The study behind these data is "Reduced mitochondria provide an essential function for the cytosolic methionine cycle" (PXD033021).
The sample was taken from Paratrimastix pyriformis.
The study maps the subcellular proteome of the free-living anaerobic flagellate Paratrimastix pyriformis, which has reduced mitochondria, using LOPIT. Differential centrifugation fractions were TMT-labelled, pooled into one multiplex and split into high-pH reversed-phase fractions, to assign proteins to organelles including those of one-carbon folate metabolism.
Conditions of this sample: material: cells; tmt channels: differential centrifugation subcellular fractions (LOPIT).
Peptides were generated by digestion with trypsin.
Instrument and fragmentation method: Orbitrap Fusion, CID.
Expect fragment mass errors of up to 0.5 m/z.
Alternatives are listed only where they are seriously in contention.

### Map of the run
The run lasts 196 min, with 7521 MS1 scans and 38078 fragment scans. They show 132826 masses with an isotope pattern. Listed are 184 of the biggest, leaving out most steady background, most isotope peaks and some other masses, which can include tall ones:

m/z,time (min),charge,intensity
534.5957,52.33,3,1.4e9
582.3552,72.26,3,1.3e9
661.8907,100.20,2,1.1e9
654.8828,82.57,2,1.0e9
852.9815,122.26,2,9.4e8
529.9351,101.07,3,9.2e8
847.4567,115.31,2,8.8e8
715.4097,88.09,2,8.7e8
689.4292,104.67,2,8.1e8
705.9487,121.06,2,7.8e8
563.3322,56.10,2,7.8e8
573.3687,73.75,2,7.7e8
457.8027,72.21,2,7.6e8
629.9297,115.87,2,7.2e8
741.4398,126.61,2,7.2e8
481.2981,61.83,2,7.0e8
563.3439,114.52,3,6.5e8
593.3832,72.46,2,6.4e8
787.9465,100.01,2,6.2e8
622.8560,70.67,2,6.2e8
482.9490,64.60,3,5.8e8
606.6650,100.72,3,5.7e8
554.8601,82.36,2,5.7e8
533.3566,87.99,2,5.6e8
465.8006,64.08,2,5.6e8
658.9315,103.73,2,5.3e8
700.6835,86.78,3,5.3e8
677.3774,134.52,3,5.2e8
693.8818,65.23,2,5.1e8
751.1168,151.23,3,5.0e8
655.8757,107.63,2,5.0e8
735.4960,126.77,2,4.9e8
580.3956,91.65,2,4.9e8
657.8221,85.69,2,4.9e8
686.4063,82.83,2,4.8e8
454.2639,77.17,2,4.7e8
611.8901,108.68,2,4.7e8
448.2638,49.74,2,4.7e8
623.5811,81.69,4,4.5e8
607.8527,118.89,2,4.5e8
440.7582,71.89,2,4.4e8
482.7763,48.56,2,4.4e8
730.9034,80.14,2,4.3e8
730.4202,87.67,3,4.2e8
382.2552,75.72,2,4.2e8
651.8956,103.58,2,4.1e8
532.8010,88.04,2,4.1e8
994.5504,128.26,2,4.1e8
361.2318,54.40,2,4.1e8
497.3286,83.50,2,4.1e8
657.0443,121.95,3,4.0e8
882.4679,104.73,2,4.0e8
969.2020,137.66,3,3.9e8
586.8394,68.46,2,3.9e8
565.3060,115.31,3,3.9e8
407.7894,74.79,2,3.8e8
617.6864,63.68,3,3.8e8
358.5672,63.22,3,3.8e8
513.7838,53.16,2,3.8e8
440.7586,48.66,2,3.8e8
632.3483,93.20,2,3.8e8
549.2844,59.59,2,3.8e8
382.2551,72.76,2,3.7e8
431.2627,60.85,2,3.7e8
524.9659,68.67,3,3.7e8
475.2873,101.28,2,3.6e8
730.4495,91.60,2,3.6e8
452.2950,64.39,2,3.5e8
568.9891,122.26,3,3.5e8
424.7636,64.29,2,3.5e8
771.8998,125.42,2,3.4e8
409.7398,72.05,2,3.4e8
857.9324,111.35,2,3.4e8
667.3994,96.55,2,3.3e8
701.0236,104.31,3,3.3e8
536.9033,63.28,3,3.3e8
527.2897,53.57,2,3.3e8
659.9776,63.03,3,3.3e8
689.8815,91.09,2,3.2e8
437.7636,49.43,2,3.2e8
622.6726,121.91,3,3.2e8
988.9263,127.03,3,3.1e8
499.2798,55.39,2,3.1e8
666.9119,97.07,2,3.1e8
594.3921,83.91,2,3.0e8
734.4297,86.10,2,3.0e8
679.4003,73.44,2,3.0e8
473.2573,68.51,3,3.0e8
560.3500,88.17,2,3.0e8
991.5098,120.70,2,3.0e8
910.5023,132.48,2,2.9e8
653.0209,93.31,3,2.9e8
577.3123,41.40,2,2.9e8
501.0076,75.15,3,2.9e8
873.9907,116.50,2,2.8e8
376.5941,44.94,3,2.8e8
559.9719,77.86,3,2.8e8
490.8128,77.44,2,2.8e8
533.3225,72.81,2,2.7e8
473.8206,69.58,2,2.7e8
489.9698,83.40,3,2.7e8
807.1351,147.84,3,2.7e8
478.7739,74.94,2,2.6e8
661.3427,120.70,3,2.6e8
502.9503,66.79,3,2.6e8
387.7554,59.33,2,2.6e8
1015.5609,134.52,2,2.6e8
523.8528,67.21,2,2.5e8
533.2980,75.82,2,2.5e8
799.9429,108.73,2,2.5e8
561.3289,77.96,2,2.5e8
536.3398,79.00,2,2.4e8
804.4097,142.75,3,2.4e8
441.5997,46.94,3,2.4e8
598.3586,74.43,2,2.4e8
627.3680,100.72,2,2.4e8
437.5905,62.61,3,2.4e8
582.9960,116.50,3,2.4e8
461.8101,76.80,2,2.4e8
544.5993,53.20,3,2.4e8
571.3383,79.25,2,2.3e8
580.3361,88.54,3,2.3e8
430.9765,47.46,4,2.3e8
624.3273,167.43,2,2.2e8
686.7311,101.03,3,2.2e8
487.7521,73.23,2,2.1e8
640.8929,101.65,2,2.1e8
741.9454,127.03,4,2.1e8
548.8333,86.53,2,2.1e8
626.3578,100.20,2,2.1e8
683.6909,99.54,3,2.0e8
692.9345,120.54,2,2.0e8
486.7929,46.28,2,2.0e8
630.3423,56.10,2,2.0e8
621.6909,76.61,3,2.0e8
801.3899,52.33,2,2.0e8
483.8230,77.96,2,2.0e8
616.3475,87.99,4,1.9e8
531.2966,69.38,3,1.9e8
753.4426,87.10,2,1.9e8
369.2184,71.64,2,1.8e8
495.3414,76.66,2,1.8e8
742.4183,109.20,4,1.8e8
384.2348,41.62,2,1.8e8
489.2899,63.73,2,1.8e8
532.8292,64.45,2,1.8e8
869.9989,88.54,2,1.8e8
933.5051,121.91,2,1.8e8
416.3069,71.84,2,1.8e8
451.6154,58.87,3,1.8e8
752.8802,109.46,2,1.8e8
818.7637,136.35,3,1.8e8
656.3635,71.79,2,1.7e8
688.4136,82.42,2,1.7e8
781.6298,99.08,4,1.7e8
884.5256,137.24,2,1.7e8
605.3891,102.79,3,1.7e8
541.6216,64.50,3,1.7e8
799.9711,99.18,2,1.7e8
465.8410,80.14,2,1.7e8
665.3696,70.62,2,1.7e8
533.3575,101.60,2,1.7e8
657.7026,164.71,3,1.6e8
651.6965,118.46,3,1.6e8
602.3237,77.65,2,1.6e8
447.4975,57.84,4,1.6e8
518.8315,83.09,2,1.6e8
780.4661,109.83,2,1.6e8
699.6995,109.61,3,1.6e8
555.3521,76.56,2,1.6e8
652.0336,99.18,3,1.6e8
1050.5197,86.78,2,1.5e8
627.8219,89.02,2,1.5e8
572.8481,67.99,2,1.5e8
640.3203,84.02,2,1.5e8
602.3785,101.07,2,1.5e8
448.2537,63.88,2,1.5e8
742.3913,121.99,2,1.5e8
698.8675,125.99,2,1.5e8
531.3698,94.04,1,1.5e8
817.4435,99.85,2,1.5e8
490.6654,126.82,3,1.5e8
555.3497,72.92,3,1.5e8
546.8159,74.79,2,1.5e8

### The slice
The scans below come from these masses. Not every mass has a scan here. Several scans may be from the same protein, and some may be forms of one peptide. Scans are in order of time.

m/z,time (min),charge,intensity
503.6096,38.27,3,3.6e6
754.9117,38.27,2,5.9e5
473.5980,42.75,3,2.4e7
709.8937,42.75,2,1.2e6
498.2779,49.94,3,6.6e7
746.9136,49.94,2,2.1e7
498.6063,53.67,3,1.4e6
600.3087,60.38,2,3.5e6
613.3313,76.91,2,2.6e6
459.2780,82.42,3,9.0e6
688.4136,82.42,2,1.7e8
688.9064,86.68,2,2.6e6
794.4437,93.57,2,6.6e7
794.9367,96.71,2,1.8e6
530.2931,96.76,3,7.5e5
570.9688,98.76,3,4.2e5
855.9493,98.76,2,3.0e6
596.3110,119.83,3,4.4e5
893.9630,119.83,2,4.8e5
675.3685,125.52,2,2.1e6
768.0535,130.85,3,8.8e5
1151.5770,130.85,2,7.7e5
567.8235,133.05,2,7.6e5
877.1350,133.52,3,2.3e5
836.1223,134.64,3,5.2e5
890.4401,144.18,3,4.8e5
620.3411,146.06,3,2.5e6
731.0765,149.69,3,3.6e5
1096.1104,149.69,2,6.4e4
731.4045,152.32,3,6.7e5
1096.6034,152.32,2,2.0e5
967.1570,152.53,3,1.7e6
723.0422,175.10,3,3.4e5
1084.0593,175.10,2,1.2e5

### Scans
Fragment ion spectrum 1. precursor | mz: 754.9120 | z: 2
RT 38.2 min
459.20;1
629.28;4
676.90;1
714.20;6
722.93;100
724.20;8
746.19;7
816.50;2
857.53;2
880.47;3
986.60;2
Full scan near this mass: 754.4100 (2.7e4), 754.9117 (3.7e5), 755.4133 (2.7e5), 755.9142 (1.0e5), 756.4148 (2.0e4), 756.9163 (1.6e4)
Ions assigned: 629.28 = b3; 746.19 = parent-18^2+; 857.53 = b5; 880.47 = y5; 986.60 = b6
Proposed sequence: (tmt)-RQDVEEM(ox)K(tmt)
Confidence: strong, 90%
Source protein: Aconitate hydratase, mitochondrial (PAPYR_5378, A0ABQ8UQ67)

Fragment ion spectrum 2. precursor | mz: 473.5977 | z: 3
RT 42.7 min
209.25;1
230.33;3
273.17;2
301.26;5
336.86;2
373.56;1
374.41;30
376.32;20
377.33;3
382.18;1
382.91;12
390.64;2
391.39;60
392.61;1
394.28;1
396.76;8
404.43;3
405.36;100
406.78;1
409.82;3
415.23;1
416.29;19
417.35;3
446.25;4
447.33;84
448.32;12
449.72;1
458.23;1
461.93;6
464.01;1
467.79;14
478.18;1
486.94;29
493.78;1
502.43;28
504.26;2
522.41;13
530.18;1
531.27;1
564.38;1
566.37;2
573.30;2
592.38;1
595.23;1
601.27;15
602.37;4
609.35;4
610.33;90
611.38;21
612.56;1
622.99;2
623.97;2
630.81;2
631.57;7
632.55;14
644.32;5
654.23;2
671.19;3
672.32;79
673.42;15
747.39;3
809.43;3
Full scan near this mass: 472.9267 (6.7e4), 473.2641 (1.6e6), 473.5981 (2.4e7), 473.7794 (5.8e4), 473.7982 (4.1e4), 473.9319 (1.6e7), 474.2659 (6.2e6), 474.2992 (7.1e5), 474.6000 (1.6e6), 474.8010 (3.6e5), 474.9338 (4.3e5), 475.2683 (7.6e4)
Ions assigned: 374.41 = y4^2+; 376.32 = y1; 377.33 = y1 M+1; 405.36 = b6^2+; 409.82 = y5^2+; 416.29 = b2; 417.35 = b2 M+1; 447.33 = y2; 448.32 = y2 M+1; 467.79 = parent-18^3+; 486.94 = b7^2+; 502.43 = y7^2+; 522.41 = b8^2+; 601.27 = b4; 602.37 = b4 M+1; 610.33 = y3; 611.38 = y3 M+1; 672.32 = b5; 673.42 = b5 M+1; 747.39 = y4; 809.43 = b6
Proposed sequence: (tmt)-ADANAHYAK(tmt)
Confidence: very strong, 99%
Source protein: Aconitate hydratase, mitochondrial (PAPYR_5378, A0ABQ8UQ67)

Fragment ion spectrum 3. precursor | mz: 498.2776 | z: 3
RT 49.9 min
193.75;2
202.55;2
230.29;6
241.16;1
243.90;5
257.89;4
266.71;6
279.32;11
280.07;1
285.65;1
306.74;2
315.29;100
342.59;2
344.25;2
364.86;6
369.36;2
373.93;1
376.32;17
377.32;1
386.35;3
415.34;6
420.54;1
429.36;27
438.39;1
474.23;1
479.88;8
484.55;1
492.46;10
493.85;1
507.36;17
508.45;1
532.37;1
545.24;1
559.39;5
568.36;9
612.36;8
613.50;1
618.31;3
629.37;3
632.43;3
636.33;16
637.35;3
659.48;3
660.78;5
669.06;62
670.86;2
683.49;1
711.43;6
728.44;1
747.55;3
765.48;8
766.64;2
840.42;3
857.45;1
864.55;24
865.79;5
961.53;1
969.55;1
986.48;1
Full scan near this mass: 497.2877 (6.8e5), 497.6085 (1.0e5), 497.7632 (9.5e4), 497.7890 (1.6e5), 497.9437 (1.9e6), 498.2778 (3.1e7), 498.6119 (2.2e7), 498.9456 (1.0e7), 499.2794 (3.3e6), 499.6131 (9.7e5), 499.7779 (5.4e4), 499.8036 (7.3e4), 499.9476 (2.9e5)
Ions assigned: 257.89 = b2^2+; 315.29 = b3^2+; 364.86 = b4^2+; 376.32 = y1; 377.32 = y1 M+1; 386.35 = b1; 429.36 = b5^2+; 492.46 = parent-18^3+; 507.36 = y2; 508.45 = y2 M+1; 559.39 = b7^2+; 612.36 = b3-17; 613.50 = b3-17 M+1; 618.31 = y3-18; 629.37 = b3; 636.33 = y3; 637.35 = y3 M+1; 711.43 = b4-17; 728.44 = b4; 765.48 = y4; 766.64 = y4 M+1; 864.55 = y5
Proposed sequence: (tmt)-RQDVEEMK(tmt)
Confidence: very strong, 99%
Source protein: Aconitate hydratase, mitochondrial (PAPYR_5378, A0ABQ8UQ67)

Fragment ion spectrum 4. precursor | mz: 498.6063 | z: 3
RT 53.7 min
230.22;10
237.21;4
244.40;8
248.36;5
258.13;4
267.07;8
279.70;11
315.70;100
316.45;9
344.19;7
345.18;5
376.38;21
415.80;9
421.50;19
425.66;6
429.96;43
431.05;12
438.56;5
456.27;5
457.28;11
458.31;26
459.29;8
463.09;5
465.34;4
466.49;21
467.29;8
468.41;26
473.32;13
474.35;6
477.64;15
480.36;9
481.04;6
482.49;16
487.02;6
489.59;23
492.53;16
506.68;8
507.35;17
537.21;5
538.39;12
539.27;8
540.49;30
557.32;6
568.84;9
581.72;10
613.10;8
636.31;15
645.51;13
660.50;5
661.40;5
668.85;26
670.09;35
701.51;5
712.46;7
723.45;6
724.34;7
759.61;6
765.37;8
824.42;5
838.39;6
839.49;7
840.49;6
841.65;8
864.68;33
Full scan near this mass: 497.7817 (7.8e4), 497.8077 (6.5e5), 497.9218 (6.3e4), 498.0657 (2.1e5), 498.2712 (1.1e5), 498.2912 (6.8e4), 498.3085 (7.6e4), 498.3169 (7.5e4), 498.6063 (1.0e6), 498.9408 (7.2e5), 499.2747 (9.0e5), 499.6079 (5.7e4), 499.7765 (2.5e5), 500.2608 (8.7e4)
Against scan 3, the neutral mass is about 0.99 Da heavier. Recurring here: scan 3's b3^2+, y1, y2, y3, y4 and y5.
Ions assigned: 315.70 = b3^2+; 376.38 = y1; 429.96 = b5^2+; 507.35 = y2; 636.31 = y3; 765.37 = y4; 864.68 = y5
Proposed sequence: (tmt)-RQ(deam)DVEEMK(tmt)
Confidence: very strong, 98%
Source protein: Aconitate hydratase, mitochondrial (PAPYR_5378, A0ABQ8UQ67)

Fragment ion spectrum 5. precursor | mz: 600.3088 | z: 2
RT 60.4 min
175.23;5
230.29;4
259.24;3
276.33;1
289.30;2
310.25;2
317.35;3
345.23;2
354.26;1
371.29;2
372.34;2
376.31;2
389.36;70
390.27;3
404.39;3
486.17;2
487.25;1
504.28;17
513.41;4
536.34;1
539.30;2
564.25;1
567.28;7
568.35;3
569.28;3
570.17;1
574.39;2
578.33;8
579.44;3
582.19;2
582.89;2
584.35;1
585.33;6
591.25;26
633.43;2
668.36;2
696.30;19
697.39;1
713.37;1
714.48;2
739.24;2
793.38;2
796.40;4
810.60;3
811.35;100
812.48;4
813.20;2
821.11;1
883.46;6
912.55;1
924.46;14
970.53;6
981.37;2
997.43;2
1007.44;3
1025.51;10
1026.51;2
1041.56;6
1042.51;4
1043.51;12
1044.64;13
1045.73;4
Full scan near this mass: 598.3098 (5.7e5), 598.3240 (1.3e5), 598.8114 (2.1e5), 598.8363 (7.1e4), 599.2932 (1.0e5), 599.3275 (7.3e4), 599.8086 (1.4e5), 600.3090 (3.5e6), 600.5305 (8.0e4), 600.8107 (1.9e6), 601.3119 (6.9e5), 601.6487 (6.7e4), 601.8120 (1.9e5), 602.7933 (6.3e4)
Ions assigned: 175.23 = y1; 259.24 = y2-17; 371.29 = y3-18; 389.36 = y3; 390.27 = y3 M+1; 404.39 = b2; 504.28 = y4; 567.28 = b3; 568.35 = b3 M+1; 591.25 = parent-18^2+; 668.36 = a4; 696.30 = b4; 697.39 = b4 M+1; 793.38 = b5-18; 796.40 = y6; 811.35 = b5; 812.48 = b5 M+1; 883.46 = y7; 924.46 = b6; 1007.44 = b7-18; 1025.51 = b7; 1026.51 = b7 M+1
Proposed sequence: (tmt)-SSYEDLTR
Confidence: very strong, 99%
Source protein: Aconitate hydratase, mitochondrial (PAPYR_5378, A0ABQ8UQ67)

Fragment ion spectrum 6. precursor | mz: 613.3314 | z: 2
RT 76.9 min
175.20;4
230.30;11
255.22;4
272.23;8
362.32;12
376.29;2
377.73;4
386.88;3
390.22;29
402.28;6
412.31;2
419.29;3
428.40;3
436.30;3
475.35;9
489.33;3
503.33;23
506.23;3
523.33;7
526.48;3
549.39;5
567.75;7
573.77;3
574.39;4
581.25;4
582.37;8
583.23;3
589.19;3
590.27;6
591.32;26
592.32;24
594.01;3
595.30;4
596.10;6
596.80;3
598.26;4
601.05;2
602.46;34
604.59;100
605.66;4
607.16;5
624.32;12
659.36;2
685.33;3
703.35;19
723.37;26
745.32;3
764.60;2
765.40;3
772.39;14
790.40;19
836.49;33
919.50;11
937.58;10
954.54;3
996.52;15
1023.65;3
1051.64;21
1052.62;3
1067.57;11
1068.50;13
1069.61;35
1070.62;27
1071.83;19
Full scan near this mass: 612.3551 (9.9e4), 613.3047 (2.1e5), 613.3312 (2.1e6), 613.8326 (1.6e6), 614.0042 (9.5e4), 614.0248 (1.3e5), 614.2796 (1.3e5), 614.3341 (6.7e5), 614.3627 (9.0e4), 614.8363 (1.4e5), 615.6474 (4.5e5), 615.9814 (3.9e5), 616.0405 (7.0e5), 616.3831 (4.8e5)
Ions assigned: 175.20 = y1; 272.23 = y2-17; 362.32 = a1 or y6^2+; 390.22 = b1; 436.30 = y3; 475.35 = a2; 503.33 = b2; 506.23 = y4-17; 523.33 = y4; 574.39 = a3; 602.46 = b3; 604.59 = parent-18^2+; 624.32 = y5; 685.33 = b4-18; 703.35 = b4; 723.37 = y6; 772.39 = b5-18; 790.40 = b5; 836.49 = y7; 919.50 = b6-18; 937.58 = b6; 1051.64 = b7; 1052.62 = b7 M+1
Proposed sequence: (tmt)-C(cam)IVTSFNR
Confidence: very strong, 99%
Source protein: Aconitate hydratase, mitochondrial (PAPYR_5378, A0ABQ8UQ67)

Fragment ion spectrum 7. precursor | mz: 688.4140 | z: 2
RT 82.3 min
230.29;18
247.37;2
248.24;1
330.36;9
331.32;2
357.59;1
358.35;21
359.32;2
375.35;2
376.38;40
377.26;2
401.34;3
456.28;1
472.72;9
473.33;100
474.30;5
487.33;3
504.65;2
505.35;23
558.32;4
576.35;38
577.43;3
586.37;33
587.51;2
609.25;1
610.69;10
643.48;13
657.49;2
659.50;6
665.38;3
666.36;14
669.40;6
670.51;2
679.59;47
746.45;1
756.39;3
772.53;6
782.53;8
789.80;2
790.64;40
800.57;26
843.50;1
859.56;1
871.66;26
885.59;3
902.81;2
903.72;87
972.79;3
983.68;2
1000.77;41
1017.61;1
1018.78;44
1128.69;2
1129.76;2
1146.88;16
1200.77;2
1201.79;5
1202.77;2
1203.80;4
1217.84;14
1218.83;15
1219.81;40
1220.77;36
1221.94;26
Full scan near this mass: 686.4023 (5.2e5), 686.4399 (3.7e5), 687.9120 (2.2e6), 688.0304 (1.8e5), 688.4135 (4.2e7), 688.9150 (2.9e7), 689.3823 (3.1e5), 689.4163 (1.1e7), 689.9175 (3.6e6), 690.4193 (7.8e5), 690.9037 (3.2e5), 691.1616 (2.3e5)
Ions assigned: 330.36 = a1; 358.35 = b1; 376.38 = y1; 377.26 = y1 M+1; 473.33 = b2; 474.30 = b2 M+1; 487.33 = y2-18; 505.35 = y2; 576.35 = y3; 577.43 = y3 M+1; 586.37 = b3; 587.51 = b3 M+1; 659.50 = a4; 669.40 = b4-18; 679.59 = parent-18^2+; 782.53 = b5-18; 790.64 = y5; 800.57 = b5; 871.66 = b6; 885.59 = y6-18; 903.72 = y6; 972.79 = a7; 1000.77 = b7; 1018.78 = y7
Proposed sequence: (tmt)-QDLTLAEK(tmt)
Confidence: very strong, 99%
Source protein: Aconitate hydratase, mitochondrial (PAPYR_5378, A0ABQ8UQ67)

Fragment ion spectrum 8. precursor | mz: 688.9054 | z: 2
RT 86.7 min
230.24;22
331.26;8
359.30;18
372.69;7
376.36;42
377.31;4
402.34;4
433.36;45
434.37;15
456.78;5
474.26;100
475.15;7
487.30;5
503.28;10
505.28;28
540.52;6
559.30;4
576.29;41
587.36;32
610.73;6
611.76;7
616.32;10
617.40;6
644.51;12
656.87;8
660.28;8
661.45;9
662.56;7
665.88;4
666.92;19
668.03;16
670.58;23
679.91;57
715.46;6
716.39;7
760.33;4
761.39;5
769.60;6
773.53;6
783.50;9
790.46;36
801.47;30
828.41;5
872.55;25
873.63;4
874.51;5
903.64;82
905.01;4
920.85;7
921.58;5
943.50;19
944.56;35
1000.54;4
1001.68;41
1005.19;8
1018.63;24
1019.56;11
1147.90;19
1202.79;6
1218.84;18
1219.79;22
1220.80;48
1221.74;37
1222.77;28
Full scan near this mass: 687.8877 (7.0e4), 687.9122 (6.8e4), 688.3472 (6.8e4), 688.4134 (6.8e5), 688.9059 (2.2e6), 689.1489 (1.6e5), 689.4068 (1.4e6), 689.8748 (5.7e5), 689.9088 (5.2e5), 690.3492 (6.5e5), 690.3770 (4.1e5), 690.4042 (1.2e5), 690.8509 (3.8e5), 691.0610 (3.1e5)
Against scan 7, this peptide measures about 0.98 Da heavier. The peaks in common include that scan's y1, y2, y3, y5, y6 and y7.
Ions assigned: 331.26 = a1; 359.30 = b1 or y1-17; 376.36 = y1; 377.31 = y1 M+1; 474.26 = b2; 475.15 = b2 M+1; 487.30 = y2-18; 505.28 = y2; 576.29 = y3; 587.36 = b3; 679.91 = parent-18^2+; 783.50 = b5-18; 790.46 = y5; 801.47 = b5; 872.55 = b6; 873.63 = b6 M+1; 903.64 = y6; 1000.54 = y7-18; 1001.68 = b7; 1018.63 = y7; 1019.56 = y7 M+1
Proposed sequence: (tmt)-Q(deam)DLTLAEK(tmt)
Confidence: very strong, 99%
Source protein: Aconitate hydratase, mitochondrial (PAPYR_5378, A0ABQ8UQ67)

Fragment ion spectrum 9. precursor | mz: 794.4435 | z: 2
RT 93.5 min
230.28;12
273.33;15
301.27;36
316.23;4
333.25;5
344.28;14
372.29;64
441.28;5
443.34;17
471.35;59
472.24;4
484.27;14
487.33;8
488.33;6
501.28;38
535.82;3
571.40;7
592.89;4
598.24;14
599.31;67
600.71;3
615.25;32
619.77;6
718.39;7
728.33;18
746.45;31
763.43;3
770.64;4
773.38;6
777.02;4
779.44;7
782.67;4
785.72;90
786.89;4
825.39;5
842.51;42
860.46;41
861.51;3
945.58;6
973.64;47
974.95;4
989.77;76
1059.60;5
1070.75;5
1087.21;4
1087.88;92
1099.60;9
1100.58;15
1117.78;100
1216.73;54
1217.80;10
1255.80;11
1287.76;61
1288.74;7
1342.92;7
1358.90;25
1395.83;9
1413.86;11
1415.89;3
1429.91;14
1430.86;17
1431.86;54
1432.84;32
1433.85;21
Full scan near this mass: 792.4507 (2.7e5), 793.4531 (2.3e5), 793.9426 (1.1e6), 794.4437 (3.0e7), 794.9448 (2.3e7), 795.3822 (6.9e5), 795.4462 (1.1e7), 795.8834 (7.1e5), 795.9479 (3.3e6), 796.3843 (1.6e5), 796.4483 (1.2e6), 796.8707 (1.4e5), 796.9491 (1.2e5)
Ions assigned: 273.33 = a1; 301.27 = b1; 316.23 = y3-17; 333.25 = y3; 344.28 = a2; 372.29 = b2; 443.34 = a3; 471.35 = b3; 472.24 = b3 M+1; 484.27 = y5-17; 501.28 = y5; 571.40 = a4; 599.31 = b4; 615.25 = y6; 718.39 = a5; 728.33 = y7; 746.45 = b5; 785.72 = parent-18^2+; 825.39 = y8-17; 842.51 = y8; 860.46 = b6; 861.51 = b6 M+1; 945.58 = a7; 973.64 = b7; 1059.60 = a8; 1070.75 = b8-17; 1099.60 = y10-18; 1100.58 = y10-17; 1117.78 = y10; 1216.73 = y11; 1217.80 = y11 M+1; 1255.80 = b10; 1287.76 = y12; 1288.74 = y12 M+1; 1342.92 = b11; 1395.83 = b12-18; 1413.86 = b12
Proposed sequence: (tmt)-AAVQFNINPASAR
Confidence: very strong, 99%
Source protein: Aconitate hydratase, mitochondrial (PAPYR_5378, A0ABQ8UQ67)

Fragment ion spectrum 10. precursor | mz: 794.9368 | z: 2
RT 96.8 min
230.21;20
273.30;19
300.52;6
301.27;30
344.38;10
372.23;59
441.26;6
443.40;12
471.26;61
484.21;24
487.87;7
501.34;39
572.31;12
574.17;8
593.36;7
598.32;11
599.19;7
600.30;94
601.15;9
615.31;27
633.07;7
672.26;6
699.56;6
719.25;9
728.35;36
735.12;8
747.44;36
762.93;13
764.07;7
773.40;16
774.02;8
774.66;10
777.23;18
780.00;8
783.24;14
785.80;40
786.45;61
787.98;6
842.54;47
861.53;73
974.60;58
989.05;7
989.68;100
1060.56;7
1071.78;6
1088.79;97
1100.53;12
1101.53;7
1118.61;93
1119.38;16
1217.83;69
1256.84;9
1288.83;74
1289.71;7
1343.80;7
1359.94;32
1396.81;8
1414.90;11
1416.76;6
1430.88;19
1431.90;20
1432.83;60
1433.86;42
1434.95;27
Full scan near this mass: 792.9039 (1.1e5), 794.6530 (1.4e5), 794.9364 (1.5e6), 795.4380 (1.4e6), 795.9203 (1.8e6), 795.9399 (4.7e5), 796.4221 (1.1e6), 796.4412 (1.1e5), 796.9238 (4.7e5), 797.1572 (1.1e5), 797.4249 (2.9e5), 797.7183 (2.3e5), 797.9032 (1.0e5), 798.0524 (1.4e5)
Against scan 9, the neutral mass is about 0.99 Da heavier. Recurring here: scan 9's b1, b2, b3, y5, y6, y7 and y8.
Ions assigned: 273.30 = a1; 301.27 = b1; 344.38 = a2; 372.23 = b2; 443.40 = a3; 471.26 = b3; 484.21 = y5-17; 501.34 = y5; 572.31 = a4; 598.32 = y6-17; 600.30 = b4; 601.15 = b4 M+1; 615.31 = y6; 728.35 = y7; 747.44 = b5; 785.80 = parent-18^2+; 842.54 = y8; 861.53 = b6; 974.60 = b7; 989.68 = y9; 1060.56 = a8; 1071.78 = b8-17; 1088.79 = b8; 1100.53 = y10-18; 1118.61 = y10; 1217.83 = y11; 1256.84 = b10; 1288.83 = y12; 1289.71 = y12 M+1; 1343.80 = b11; 1396.81 = b12-18; 1414.90 = b12
Proposed sequence: (tmt)-AAVQ(deam)FNINPASAR
Confidence: very strong, 99%
Source protein: Aconitate hydratase, mitochondrial (PAPYR_5378, A0ABQ8UQ67)

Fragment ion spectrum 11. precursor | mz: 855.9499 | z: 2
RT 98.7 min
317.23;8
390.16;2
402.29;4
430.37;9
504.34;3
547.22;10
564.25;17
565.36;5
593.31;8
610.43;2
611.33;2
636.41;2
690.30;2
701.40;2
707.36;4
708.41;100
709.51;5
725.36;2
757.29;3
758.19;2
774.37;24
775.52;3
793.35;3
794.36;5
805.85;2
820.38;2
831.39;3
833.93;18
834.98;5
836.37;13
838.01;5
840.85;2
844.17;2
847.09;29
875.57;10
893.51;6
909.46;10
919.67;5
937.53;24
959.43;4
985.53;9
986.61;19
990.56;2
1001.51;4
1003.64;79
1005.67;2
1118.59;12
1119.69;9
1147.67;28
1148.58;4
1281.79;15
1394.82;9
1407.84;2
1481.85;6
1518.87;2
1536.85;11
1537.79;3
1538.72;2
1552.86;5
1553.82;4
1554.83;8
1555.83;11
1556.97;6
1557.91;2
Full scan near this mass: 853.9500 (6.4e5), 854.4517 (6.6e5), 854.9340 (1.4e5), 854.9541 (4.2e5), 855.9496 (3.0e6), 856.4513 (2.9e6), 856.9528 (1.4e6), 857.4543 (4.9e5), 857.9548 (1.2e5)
Ions assigned: 317.23 = b1; 402.29 = a2; 430.37 = b2; 547.22 = y4-17; 564.25 = y4; 593.31 = b3; 690.30 = b4-18; 708.41 = b4; 709.51 = b4 M+1; 757.29 = y6-17; 758.19 = y6-17 M+1; 774.37 = y6; 775.52 = y6 M+1; 836.37 = b5; 847.09 = parent-18^2+; 875.57 = y7; 909.46 = a6; 919.67 = b6-18; 937.53 = b6; 985.53 = y8-18; 986.61 = y8-17; 1003.64 = y8; 1118.59 = y9; 1119.69 = y9 M+1; 1147.67 = b8; 1148.58 = b8 M+1; 1281.79 = y10; 1394.82 = y11; 1407.84 = b10; 1518.87 = b11-18; 1536.85 = b11; 1537.79 = b11 M+1
Proposed sequence: (tmt)-SLYDQTPLPYER
Confidence: very strong, 99%
Source protein: Aconitate hydratase, mitochondrial (PAPYR_5378, A0ABQ8UQ67)

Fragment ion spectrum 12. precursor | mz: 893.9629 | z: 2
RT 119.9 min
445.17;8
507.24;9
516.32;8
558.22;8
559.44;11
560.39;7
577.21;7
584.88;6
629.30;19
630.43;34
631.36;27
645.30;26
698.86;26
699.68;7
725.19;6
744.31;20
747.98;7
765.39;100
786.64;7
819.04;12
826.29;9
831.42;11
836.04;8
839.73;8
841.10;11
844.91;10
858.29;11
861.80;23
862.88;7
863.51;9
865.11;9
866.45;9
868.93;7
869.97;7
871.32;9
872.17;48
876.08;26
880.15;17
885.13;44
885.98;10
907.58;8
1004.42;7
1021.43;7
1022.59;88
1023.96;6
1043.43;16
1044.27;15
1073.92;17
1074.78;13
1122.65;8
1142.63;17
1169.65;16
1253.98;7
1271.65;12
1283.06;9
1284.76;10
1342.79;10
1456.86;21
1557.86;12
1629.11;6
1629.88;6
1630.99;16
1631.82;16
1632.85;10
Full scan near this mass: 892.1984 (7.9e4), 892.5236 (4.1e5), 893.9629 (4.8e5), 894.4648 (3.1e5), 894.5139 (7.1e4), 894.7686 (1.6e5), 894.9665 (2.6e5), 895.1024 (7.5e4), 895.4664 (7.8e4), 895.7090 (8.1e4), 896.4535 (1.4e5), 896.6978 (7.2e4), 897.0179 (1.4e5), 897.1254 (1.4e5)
Ions assigned: 445.17 = b2; 516.32 = b3; 645.30 = b4; 744.31 = b5; 765.39 = y7; 863.51 = y8-17; 885.13 = parent-18^2+; 907.58 = b6; 1004.42 = b7-18; 1022.59 = b7; 1043.43 = y9; 1142.63 = y10; 1169.65 = b8; 1271.65 = y11; 1342.79 = y12; 1456.86 = y13
Proposed sequence: (tmt)-TNAEVYDFLSTAAR
Confidence: very strong, 99%
Source protein: Aconitate hydratase, mitochondrial (PAPYR_5378, A0ABQ8UQ67)

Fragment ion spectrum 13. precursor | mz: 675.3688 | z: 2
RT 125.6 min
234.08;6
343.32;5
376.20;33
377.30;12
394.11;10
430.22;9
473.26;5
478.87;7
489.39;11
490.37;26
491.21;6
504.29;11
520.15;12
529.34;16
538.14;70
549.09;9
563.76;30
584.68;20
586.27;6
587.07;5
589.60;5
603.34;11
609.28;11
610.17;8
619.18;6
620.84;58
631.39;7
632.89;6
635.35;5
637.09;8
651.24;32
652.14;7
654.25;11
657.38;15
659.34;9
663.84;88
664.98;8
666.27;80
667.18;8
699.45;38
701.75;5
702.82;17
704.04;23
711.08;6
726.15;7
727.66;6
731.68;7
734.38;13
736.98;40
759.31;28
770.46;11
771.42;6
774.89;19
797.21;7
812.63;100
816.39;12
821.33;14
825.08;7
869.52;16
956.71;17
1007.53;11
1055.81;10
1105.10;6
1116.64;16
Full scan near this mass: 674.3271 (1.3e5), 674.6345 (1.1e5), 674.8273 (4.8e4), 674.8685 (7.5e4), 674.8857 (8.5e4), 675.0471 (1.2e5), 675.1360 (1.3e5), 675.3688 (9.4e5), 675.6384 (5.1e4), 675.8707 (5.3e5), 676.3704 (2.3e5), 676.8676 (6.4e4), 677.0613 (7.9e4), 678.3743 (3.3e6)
Ions assigned: 234.08 = y2; 343.32 = b1; 394.11 = y3; 430.22 = b2; 520.15 = y5-18; 529.34 = b3; 538.14 = y5; 586.27 = b4; 651.24 = y6; 652.14 = y6 M+1; 666.27 = parent-18^2+; 699.45 = b5; 812.63 = b6; 821.33 = y8; 869.52 = b7; 956.71 = b8; 1007.53 = y10; 1116.64 = b9
Proposed sequence: (tmt)-LSVGLIGSC(cam)TN
Confidence: very strong, 99%
Source protein: Aconitate hydratase, mitochondrial (PAPYR_5378, A0ABQ8UQ67)

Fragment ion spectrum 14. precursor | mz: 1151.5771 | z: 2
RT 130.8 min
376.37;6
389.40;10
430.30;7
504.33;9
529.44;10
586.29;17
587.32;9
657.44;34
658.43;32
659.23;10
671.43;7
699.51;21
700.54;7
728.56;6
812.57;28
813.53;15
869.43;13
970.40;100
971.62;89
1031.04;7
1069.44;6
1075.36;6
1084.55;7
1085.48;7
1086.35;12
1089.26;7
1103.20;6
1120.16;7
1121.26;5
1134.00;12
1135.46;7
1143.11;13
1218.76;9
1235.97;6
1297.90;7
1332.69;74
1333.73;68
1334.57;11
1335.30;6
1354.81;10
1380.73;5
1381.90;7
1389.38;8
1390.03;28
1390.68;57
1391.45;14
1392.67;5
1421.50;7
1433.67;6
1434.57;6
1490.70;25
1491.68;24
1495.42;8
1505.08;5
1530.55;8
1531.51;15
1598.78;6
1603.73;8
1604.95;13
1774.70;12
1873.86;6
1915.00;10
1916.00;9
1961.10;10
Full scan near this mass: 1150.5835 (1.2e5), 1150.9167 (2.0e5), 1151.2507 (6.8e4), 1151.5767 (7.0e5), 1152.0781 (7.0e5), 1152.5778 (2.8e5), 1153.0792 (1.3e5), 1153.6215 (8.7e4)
Against scan 13, the neutral mass is about 952.42 Da heavier. The peaks in common include scan 13's b2, b3, b4, b5, b6 and b7. Moved by the same mass: scan 13's y5 to 1490.70 (y13 here), y6 to 1603.73 (y14 here).
Ions assigned: 389.40 = y3; 430.30 = b2; 504.33 = y4; 529.44 = b3; 586.29 = b4; 671.43 = a5; 699.51 = b5; 700.54 = b5 M+1; 812.57 = b6; 813.53 = b6 M+1; 869.43 = b7; 970.40 = y8; 1332.69 = b11; 1333.73 = b11 M+1; 1433.67 = y12; 1434.57 = y12 M+1; 1490.70 = y13; 1491.68 = y13 M+1; 1603.73 = y14
Proposed sequence: (tmt)-LSVGLIGSC(cam)TN(deam)SSYEDLTR
Confidence: very strong, 98%
Source protein: Aconitate hydratase, mitochondrial (PAPYR_5378, A0ABQ8UQ67)

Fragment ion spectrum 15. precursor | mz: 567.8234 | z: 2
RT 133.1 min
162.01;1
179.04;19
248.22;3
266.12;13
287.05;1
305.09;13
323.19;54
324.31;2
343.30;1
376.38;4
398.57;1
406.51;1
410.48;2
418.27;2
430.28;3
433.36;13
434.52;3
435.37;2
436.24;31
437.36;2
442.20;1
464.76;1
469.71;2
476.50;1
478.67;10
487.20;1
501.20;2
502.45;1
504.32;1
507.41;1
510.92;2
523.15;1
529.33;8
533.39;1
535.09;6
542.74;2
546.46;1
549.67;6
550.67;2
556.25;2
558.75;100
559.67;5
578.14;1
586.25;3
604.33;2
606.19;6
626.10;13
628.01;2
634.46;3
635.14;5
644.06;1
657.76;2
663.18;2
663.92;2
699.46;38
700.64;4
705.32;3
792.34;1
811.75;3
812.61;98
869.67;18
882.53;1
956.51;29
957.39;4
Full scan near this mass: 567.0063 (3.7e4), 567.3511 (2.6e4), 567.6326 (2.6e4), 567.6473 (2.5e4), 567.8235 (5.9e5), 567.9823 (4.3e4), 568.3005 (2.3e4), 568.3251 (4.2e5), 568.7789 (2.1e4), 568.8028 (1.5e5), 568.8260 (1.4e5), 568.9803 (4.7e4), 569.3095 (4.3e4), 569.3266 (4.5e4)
Relative to scan 13, the neutral mass is about 215.09 Da lighter. Recurring here: that scan's b2, b3, b4, b5, b6, b7 and b8. Moved by the same mass: scan 13's y3 to 179.04 (y1 here), y5 to 323.19 (y3 here), y6 to 436.24 (y4 here), y8 to 606.19 (y6 here).
Ions assigned: 179.04 = y1; 248.22 = y2-18; 266.12 = y2; 305.09 = y3-18; 323.19 = y3; 418.27 = y4-18; 430.28 = b2; 436.24 = y4; 437.36 = y4 M+1; 529.33 = b3; 558.75 = parent-18^2+; 586.25 = b4; 606.19 = y6; 699.46 = b5; 700.64 = b5 M+1; 705.32 = y7; 812.61 = b6; 869.67 = b7; 956.51 = b8; 957.39 = b8 M+1
Proposed sequence: (tmt)-LSVGLIGSC(cam)
Confidence: very strong, 99%
Source protein: Aconitate hydratase, mitochondrial (PAPYR_5378, A0ABQ8UQ67)

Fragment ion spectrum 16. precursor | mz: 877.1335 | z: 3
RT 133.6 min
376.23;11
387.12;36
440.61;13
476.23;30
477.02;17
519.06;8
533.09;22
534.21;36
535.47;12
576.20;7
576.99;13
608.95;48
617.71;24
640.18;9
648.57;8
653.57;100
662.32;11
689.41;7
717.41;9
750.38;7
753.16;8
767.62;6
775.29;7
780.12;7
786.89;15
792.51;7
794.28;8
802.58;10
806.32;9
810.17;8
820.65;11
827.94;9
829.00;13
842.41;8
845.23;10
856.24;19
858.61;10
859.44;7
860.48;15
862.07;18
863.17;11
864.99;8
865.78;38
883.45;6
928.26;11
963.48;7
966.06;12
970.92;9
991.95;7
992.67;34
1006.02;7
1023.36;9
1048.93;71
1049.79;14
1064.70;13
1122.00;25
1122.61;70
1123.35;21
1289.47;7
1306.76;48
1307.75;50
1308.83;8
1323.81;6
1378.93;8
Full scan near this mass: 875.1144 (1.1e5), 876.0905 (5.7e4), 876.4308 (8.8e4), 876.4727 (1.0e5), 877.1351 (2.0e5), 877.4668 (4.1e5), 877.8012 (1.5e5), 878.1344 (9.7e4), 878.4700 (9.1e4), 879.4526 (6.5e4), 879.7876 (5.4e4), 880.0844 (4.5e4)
Ions assigned: 376.23 = b5^2+; 387.12 = y3; 440.61 = b6^2+; 476.23 = b7^2+; 533.09 = b8^2+; 534.21 = y4; 653.57 = b11-18^2+ or y11^2+; 662.32 = b11^2+; 689.41 = y12^2+; 775.29 = y6; 928.26 = b16^2+; 991.95 = b17^2+; 1048.93 = b18^2+; 1064.70 = b8; 1122.00 = b19^2+; 1306.76 = y11; 1323.81 = b11
Proposed sequence: (tmt)-HVADVEALSTAPGTYLQLFPDR
Confidence: very strong, 99%
Source protein: Aconitate hydratase, mitochondrial (PAPYR_5378, A0ABQ8UQ67)

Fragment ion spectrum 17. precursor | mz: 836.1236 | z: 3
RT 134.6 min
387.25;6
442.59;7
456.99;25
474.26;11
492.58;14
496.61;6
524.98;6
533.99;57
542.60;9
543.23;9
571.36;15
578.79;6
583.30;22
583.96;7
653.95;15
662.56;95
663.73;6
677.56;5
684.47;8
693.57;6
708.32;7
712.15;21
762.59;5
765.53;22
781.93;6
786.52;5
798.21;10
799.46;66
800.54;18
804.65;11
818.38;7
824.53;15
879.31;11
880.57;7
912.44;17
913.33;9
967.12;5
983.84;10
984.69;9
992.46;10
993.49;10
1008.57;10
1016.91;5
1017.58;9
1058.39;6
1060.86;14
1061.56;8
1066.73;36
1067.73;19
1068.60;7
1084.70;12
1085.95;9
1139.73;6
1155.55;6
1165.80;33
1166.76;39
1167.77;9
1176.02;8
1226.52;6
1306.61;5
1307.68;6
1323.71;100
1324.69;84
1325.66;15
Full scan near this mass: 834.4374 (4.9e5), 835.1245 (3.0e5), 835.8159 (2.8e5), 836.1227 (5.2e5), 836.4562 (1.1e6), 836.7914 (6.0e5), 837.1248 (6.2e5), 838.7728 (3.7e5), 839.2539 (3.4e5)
Ions assigned: 387.25 = y3; 456.99 = b6^2+; 474.26 = y4; 571.36 = b3; 662.56 = y12^2+; 684.47 = b4; 708.32 = y6; 712.15 = y13^2+; 762.59 = y14^2+; 798.21 = y15^2+; 799.46 = b5; 800.54 = b5 M+1; 879.31 = y8; 912.44 = y17^2+ or b6; 992.46 = y9; 1060.86 = b18^2+; 1066.73 = b8-18; 1067.73 = b8-18 M+1; 1084.70 = b8; 1155.55 = y10; 1165.80 = b9-18; 1166.76 = b20^2+; 1226.52 = y11; 1306.61 = y12-17; 1323.71 = y12; 1324.69 = y12 M+1
Proposed sequence: (tmt)-VIELDLATVPAYLNGPHSPDR
Confidence: very strong, 99%
Source protein: Aconitate hydratase, mitochondrial (PAPYR_5378, A0ABQ8UQ67)

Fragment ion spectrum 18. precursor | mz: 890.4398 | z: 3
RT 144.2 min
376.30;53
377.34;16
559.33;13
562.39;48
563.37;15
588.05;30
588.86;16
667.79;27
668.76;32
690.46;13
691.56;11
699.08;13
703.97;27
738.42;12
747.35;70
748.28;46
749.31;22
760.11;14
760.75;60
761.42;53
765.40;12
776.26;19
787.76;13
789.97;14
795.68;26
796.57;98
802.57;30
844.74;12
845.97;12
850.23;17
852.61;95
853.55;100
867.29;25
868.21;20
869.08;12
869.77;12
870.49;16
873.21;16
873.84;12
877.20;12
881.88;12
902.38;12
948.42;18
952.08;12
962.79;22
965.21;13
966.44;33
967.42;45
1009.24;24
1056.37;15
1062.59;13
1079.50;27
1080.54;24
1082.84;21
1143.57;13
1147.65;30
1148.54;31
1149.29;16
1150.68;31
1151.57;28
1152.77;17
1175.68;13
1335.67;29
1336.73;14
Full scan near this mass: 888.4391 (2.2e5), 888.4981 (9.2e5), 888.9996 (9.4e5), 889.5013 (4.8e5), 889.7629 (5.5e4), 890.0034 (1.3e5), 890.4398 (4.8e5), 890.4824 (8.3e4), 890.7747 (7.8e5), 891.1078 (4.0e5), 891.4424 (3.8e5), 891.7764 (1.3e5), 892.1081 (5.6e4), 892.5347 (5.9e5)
Ions assigned: 376.30 = y1; 377.34 = y1 M+1; 559.33 = y7^2+; 562.39 = y2; 563.37 = y2 M+1; 588.05 = y8^2+; 668.76 = b13^2+; 690.46 = y3; 747.35 = y4; 760.75 = y11^2+; 852.61 = y13^2+; 867.29 = b8; 948.42 = b9-18; 966.44 = b9; 1079.50 = b10; 1147.65 = b21^2+; 1150.68 = b11; 1151.57 = b11 M+1; 1335.67 = b13; 1336.73 = b13 M+1
Proposed sequence: EFTEFGGVVLANAC(cam)GPC(cam)IGQWK(tmt)
Confidence: very strong, 99%
Source protein: Aconitate hydratase, mitochondrial (PAPYR_5378, A0ABQ8UQ67)

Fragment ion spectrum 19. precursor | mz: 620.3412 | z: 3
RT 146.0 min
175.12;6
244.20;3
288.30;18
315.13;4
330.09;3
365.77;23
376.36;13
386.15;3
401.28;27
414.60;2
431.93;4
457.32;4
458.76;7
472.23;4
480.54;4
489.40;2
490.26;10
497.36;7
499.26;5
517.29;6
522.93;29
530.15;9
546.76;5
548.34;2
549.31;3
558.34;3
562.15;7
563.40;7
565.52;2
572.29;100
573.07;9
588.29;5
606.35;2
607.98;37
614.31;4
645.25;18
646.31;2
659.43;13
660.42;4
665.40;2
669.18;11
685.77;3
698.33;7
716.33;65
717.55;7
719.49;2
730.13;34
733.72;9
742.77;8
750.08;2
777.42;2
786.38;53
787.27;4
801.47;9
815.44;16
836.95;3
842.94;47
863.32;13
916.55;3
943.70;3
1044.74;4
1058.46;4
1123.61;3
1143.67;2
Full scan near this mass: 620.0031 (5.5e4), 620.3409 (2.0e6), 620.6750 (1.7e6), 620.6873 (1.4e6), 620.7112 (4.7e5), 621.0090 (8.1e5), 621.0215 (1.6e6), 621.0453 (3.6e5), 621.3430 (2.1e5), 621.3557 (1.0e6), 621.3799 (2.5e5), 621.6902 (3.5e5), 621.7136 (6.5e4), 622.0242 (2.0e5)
Ions assigned: 175.12 = y1; 288.30 = y2; 365.77 = b6^2+; 376.36 = a2; 386.15 = b2-18; 401.28 = y3; 458.76 = b8^2+; 472.23 = y8^2+; 489.40 = a3; 499.26 = b3-18; 517.29 = b3; 522.93 = b9^2+; 530.15 = y4 or y9^2+; 565.52 = y10^2+; 572.29 = b10^2+; 588.29 = b4; 607.98 = b11^2+; 645.25 = y5; 646.31 = y5 M+1; 659.43 = b5; 660.42 = b5 M+1; 665.40 = b12^2+; 698.33 = y6-18; 716.33 = y6; 730.13 = b13^2+; 786.38 = b14^2+; 801.47 = b7; 815.44 = y7; 842.94 = b15^2+; 916.55 = b8; 1058.46 = y9; 1143.67 = b10
Proposed sequence: (tmt)-SSIAAAADQVADQ(deam)LLR
Confidence: strong, 95%
Source protein: Aconitate hydratase, mitochondrial (PAPYR_5378, A0ABQ8UQ67)

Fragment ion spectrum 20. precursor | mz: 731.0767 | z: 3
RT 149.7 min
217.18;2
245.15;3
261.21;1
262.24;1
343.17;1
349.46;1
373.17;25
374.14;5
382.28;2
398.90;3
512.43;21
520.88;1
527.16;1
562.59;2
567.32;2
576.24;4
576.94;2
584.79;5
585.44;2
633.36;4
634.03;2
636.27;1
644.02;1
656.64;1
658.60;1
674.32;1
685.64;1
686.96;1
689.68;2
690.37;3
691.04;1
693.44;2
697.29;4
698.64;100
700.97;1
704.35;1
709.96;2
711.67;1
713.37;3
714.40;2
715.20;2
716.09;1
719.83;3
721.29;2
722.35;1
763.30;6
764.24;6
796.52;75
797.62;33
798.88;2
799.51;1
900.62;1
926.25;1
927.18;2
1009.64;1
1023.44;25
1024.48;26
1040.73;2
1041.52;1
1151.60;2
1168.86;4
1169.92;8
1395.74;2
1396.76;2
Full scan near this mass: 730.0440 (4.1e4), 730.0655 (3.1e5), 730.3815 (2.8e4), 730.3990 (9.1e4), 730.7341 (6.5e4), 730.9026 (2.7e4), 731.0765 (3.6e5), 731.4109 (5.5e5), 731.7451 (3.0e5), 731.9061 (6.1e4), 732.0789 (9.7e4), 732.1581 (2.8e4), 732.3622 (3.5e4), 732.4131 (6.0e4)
Ions assigned: 373.17 = y6-18^2+; 398.90 = b5^2+; 512.43 = y8^2+; 584.79 = b8^2+; 633.36 = b9^2+; 697.29 = b4; 698.64 = y11^2+; 763.30 = y6; 796.52 = b5; 797.62 = b5 M+1; 1023.44 = y8; 1040.73 = b7; 1168.86 = b8; 1395.74 = y11; 1396.76 = y11 M+1
Proposed sequence: (tmt)-LQLLVPFQPYPQEAYR
Confidence: very strong, 99%
Source protein: Aconitate hydratase, mitochondrial (PAPYR_5378, A0ABQ8UQ67)

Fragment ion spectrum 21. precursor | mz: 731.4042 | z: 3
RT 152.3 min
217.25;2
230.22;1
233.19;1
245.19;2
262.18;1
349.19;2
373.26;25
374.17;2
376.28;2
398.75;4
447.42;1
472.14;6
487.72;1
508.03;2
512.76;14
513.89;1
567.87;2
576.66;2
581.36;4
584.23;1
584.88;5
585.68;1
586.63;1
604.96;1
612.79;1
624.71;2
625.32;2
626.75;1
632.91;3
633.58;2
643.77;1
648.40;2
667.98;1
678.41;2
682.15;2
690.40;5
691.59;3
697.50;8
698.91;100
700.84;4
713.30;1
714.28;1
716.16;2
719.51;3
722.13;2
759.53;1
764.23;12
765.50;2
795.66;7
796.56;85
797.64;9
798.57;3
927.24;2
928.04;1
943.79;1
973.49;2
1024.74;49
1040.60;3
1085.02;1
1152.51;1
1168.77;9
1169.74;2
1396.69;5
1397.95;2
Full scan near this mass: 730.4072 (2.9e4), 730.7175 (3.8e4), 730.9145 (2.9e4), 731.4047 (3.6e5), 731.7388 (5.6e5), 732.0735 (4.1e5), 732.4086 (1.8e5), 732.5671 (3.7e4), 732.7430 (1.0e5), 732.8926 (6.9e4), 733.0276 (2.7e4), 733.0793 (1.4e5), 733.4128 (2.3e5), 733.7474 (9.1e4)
Against scan 20, the neutral mass is about 0.98 Da heavier. Recurring here: scan 20's b4, b5, b7, b8, b8^2+, y8^2+ and y11^2+.
Ions assigned: 512.76 = y8^2+; 567.87 = y9-18^2+; 584.88 = b8^2+; 697.50 = b4; 698.91 = y11^2+; 764.23 = y6; 796.56 = b5; 797.64 = b5 M+1; 1024.74 = y8; 1040.60 = b7; 1168.77 = b8; 1169.74 = b8 M+1; 1396.69 = y11
Proposed sequence: (tmt)-LQLLVPFQPYPQ(deam)EAYR
Confidence: strong, 85%
Source protein: Aconitate hydratase, mitochondrial (PAPYR_5378, A0ABQ8UQ67)

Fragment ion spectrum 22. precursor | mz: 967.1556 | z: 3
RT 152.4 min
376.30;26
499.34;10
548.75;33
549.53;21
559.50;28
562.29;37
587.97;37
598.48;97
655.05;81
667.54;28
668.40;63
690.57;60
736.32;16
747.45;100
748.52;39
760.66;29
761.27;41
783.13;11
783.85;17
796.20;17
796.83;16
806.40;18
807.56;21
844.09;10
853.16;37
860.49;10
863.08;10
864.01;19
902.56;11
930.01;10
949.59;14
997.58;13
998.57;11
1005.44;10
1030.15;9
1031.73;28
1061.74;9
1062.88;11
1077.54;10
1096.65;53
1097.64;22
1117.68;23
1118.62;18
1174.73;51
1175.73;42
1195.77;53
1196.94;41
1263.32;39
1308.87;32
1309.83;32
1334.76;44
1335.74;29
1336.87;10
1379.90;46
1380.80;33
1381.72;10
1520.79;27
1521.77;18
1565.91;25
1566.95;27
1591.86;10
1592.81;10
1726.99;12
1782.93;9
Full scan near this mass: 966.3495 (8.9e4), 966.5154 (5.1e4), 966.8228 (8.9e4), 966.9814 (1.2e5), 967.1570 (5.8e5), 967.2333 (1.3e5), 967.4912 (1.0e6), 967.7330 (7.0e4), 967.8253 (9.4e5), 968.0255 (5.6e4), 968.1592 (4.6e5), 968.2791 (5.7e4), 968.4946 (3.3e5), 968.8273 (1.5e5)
Relative to scan 18, the neutral mass is about 230.15 Da heavier. The peaks in common include that scan's y1, y2, y4, y7^2+ and y8^2+. Shifted by that mass, divided by the ion's charge: that scan's b13 to 1565.91, b13^2+ to 783.85.
Ions assigned: 376.30 = y1; 559.50 = y7^2+; 562.29 = y2; 587.97 = y8^2+; 655.05 = b10^2+; 690.57 = y3 or b11^2+; 736.32 = b4; 747.45 = y4; 748.52 = y4 M+1; 761.27 = y11^2+; 783.85 = b13^2+; 796.83 = y12^2+; 853.16 = y13^2+; 860.49 = y5; 902.56 = y14^2+; 997.58 = b7; 1096.65 = b8; 1097.64 = b8 M+1; 1117.68 = y7; 1118.62 = y7 M+1; 1174.73 = y8; 1175.73 = y8 M+1; 1195.77 = b9; 1196.94 = b9 M+1; 1308.87 = b10; 1309.83 = b10 M+1; 1334.76 = y9; 1335.74 = y9 M+1; 1379.90 = b11; 1380.80 = b11 M+1; 1520.79 = y11; 1521.77 = y11 M+1; 1565.91 = b13; 1566.95 = b13 M+1; 1591.86 = y12; 1592.81 = y12 M+1; 1782.93 = b15
Proposed sequence: (tmt)-EFTEFGGVVLAN(deam)AC(cam)GPC(cam)IGQWK(tmt)
Confidence: weak, 60%
Close rivals: (tmt)-EFTEFGGVVLANAC(cam)GPC(cam)IGQ(deam)WK(tmt) (very weak, 30%)
The doubt is over which residue is modified.
Source protein: Aconitate hydratase, mitochondrial (PAPYR_5378, A0ABQ8UQ67)

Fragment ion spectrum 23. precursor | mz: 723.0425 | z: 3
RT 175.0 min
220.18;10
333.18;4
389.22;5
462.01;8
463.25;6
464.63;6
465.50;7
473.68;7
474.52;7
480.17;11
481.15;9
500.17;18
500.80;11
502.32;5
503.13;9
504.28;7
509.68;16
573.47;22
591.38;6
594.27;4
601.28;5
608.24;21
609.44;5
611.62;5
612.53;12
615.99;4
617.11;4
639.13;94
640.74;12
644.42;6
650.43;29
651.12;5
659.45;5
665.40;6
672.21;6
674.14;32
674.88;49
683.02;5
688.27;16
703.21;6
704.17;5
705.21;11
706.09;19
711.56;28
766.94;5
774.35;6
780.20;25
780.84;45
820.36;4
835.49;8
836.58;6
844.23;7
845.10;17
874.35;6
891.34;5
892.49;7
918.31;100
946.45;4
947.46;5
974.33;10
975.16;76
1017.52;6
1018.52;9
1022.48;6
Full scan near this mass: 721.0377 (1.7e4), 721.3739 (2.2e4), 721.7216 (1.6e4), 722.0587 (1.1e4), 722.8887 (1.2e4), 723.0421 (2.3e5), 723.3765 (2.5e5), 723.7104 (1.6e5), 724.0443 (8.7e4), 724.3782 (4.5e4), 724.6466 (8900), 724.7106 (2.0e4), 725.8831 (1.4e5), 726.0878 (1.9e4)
Ions assigned: 220.18 = y2; 333.18 = y3; 480.17 = y4; 573.47 = b9^2+; 608.24 = y5; 639.13 = b10^2+; 659.45 = b4; 674.14 = b11^2+; 774.35 = b5; 780.84 = b13^2+; 820.36 = y7; 835.49 = b14-18^2+; 891.34 = y8; 918.31 = b15^2+; 946.45 = b7; 974.33 = b16^2+; 1017.52 = b8; 1022.48 = y9
Proposed sequence: (tmt)-VAMQDATAQMAVLQFINS
Confidence: strong, 90%
Source protein: Aconitate hydratase, mitochondrial (PAPYR_5378, A0ABQ8UQ67)

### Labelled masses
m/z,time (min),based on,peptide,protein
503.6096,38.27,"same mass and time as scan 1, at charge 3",(tmt)-RQDVEEM(ox)K(tmt),"Aconitate hydratase, mitochondrial (A0ABQ8UQ67)"
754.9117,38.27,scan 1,(tmt)-RQDVEEM(ox)K(tmt),"Aconitate hydratase, mitochondrial (A0ABQ8UQ67)"
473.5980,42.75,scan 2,(tmt)-ADANAHYAK(tmt),"Aconitate hydratase, mitochondrial (A0ABQ8UQ67)"
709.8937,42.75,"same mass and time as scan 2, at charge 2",(tmt)-ADANAHYAK(tmt),"Aconitate hydratase, mitochondrial (A0ABQ8UQ67)"
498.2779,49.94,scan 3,(tmt)-RQDVEEMK(tmt),"Aconitate hydratase, mitochondrial (A0ABQ8UQ67)"
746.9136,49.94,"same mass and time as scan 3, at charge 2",(tmt)-RQDVEEMK(tmt),"Aconitate hydratase, mitochondrial (A0ABQ8UQ67)"
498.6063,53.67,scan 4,(tmt)-RQ(deam)DVEEMK(tmt),"Aconitate hydratase, mitochondrial (A0ABQ8UQ67)"
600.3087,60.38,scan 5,(tmt)-SSYEDLTR,"Aconitate hydratase, mitochondrial (A0ABQ8UQ67)"
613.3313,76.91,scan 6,(tmt)-C(cam)IVTSFNR,"Aconitate hydratase, mitochondrial (A0ABQ8UQ67)"
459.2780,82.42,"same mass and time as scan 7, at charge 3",(tmt)-QDLTLAEK(tmt),"Aconitate hydratase, mitochondrial (A0ABQ8UQ67)"
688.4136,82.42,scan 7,(tmt)-QDLTLAEK(tmt),"Aconitate hydratase, mitochondrial (A0ABQ8UQ67)"
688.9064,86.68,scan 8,(tmt)-Q(deam)DLTLAEK(tmt),"Aconitate hydratase, mitochondrial (A0ABQ8UQ67)"
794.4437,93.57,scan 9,(tmt)-AAVQFNINPASAR,"Aconitate hydratase, mitochondrial (A0ABQ8UQ67)"
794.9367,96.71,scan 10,(tmt)-AAVQ(deam)FNINPASAR,"Aconitate hydratase, mitochondrial (A0ABQ8UQ67)"
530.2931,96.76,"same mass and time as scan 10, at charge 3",(tmt)-AAVQ(deam)FNINPASAR,"Aconitate hydratase, mitochondrial (A0ABQ8UQ67)"
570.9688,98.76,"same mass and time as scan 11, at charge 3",(tmt)-SLYDQTPLPYER,"Aconitate hydratase, mitochondrial (A0ABQ8UQ67)"
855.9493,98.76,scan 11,(tmt)-SLYDQTPLPYER,"Aconitate hydratase, mitochondrial (A0ABQ8UQ67)"
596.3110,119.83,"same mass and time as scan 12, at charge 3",(tmt)-TNAEVYDFLSTAAR,"Aconitate hydratase, mitochondrial (A0ABQ8UQ67)"
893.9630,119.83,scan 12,(tmt)-TNAEVYDFLSTAAR,"Aconitate hydratase, mitochondrial (A0ABQ8UQ67)"
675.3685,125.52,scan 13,(tmt)-LSVGLIGSC(cam)TN,"Aconitate hydratase, mitochondrial (A0ABQ8UQ67)"
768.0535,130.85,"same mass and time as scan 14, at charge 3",(tmt)-LSVGLIGSC(cam)TN(deam)SSYEDLTR,"Aconitate hydratase, mitochondrial (A0ABQ8UQ67)"
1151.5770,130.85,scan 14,(tmt)-LSVGLIGSC(cam)TN(deam)SSYEDLTR,"Aconitate hydratase, mitochondrial (A0ABQ8UQ67)"
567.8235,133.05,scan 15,(tmt)-LSVGLIGSC(cam),"Aconitate hydratase, mitochondrial (A0ABQ8UQ67)"
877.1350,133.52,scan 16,(tmt)-HVADVEALSTAPGTYLQLFPDR,"Aconitate hydratase, mitochondrial (A0ABQ8UQ67)"
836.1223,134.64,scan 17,(tmt)-VIELDLATVPAYLNGPHSPDR,"Aconitate hydratase, mitochondrial (A0ABQ8UQ67)"
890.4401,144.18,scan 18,EFTEFGGVVLANAC(cam)GPC(cam)IGQWK(tmt),"Aconitate hydratase, mitochondrial (A0ABQ8UQ67)"
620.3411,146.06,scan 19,(tmt)-SSIAAAADQVADQ(deam)LLR,"Aconitate hydratase, mitochondrial (A0ABQ8UQ67)"
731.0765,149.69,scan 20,(tmt)-LQLLVPFQPYPQEAYR,"Aconitate hydratase, mitochondrial (A0ABQ8UQ67)"
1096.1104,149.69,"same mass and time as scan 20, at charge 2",(tmt)-LQLLVPFQPYPQEAYR,"Aconitate hydratase, mitochondrial (A0ABQ8UQ67)"
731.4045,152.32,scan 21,(tmt)-LQLLVPFQPYPQ(deam)EAYR,"Aconitate hydratase, mitochondrial (A0ABQ8UQ67)"
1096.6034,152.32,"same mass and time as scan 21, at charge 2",(tmt)-LQLLVPFQPYPQ(deam)EAYR,"Aconitate hydratase, mitochondrial (A0ABQ8UQ67)"
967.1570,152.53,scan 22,(tmt)-EFTEFGGVVLAN(deam)AC(cam)GPC(cam)IGQWK(tmt) (site uncertain),"Aconitate hydratase, mitochondrial (A0ABQ8UQ67)"
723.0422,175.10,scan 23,(tmt)-VAMQDATAQMAVLQFINS,"Aconitate hydratase, mitochondrial (A0ABQ8UQ67)"
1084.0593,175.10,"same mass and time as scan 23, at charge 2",(tmt)-VAMQDATAQMAVLQFINS,"Aconitate hydratase, mitochondrial (A0ABQ8UQ67)"

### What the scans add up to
- Scans 1, 2, 3, 4, 5, 6, 7, 8, 9, 10, 11, 12, 13, 14, 15, 16, 17, 18, 19, 20, 21, 22 and 23: 17 peptides of Aconitate hydratase, mitochondrial (PAPYR_5378, A0ABQ8UQ67). These scans cover residues 11-22, 37-44, 49-88, 121-134, 291-336, 356-374, 415-444, 448-455 and 536-564 of its 780 residues.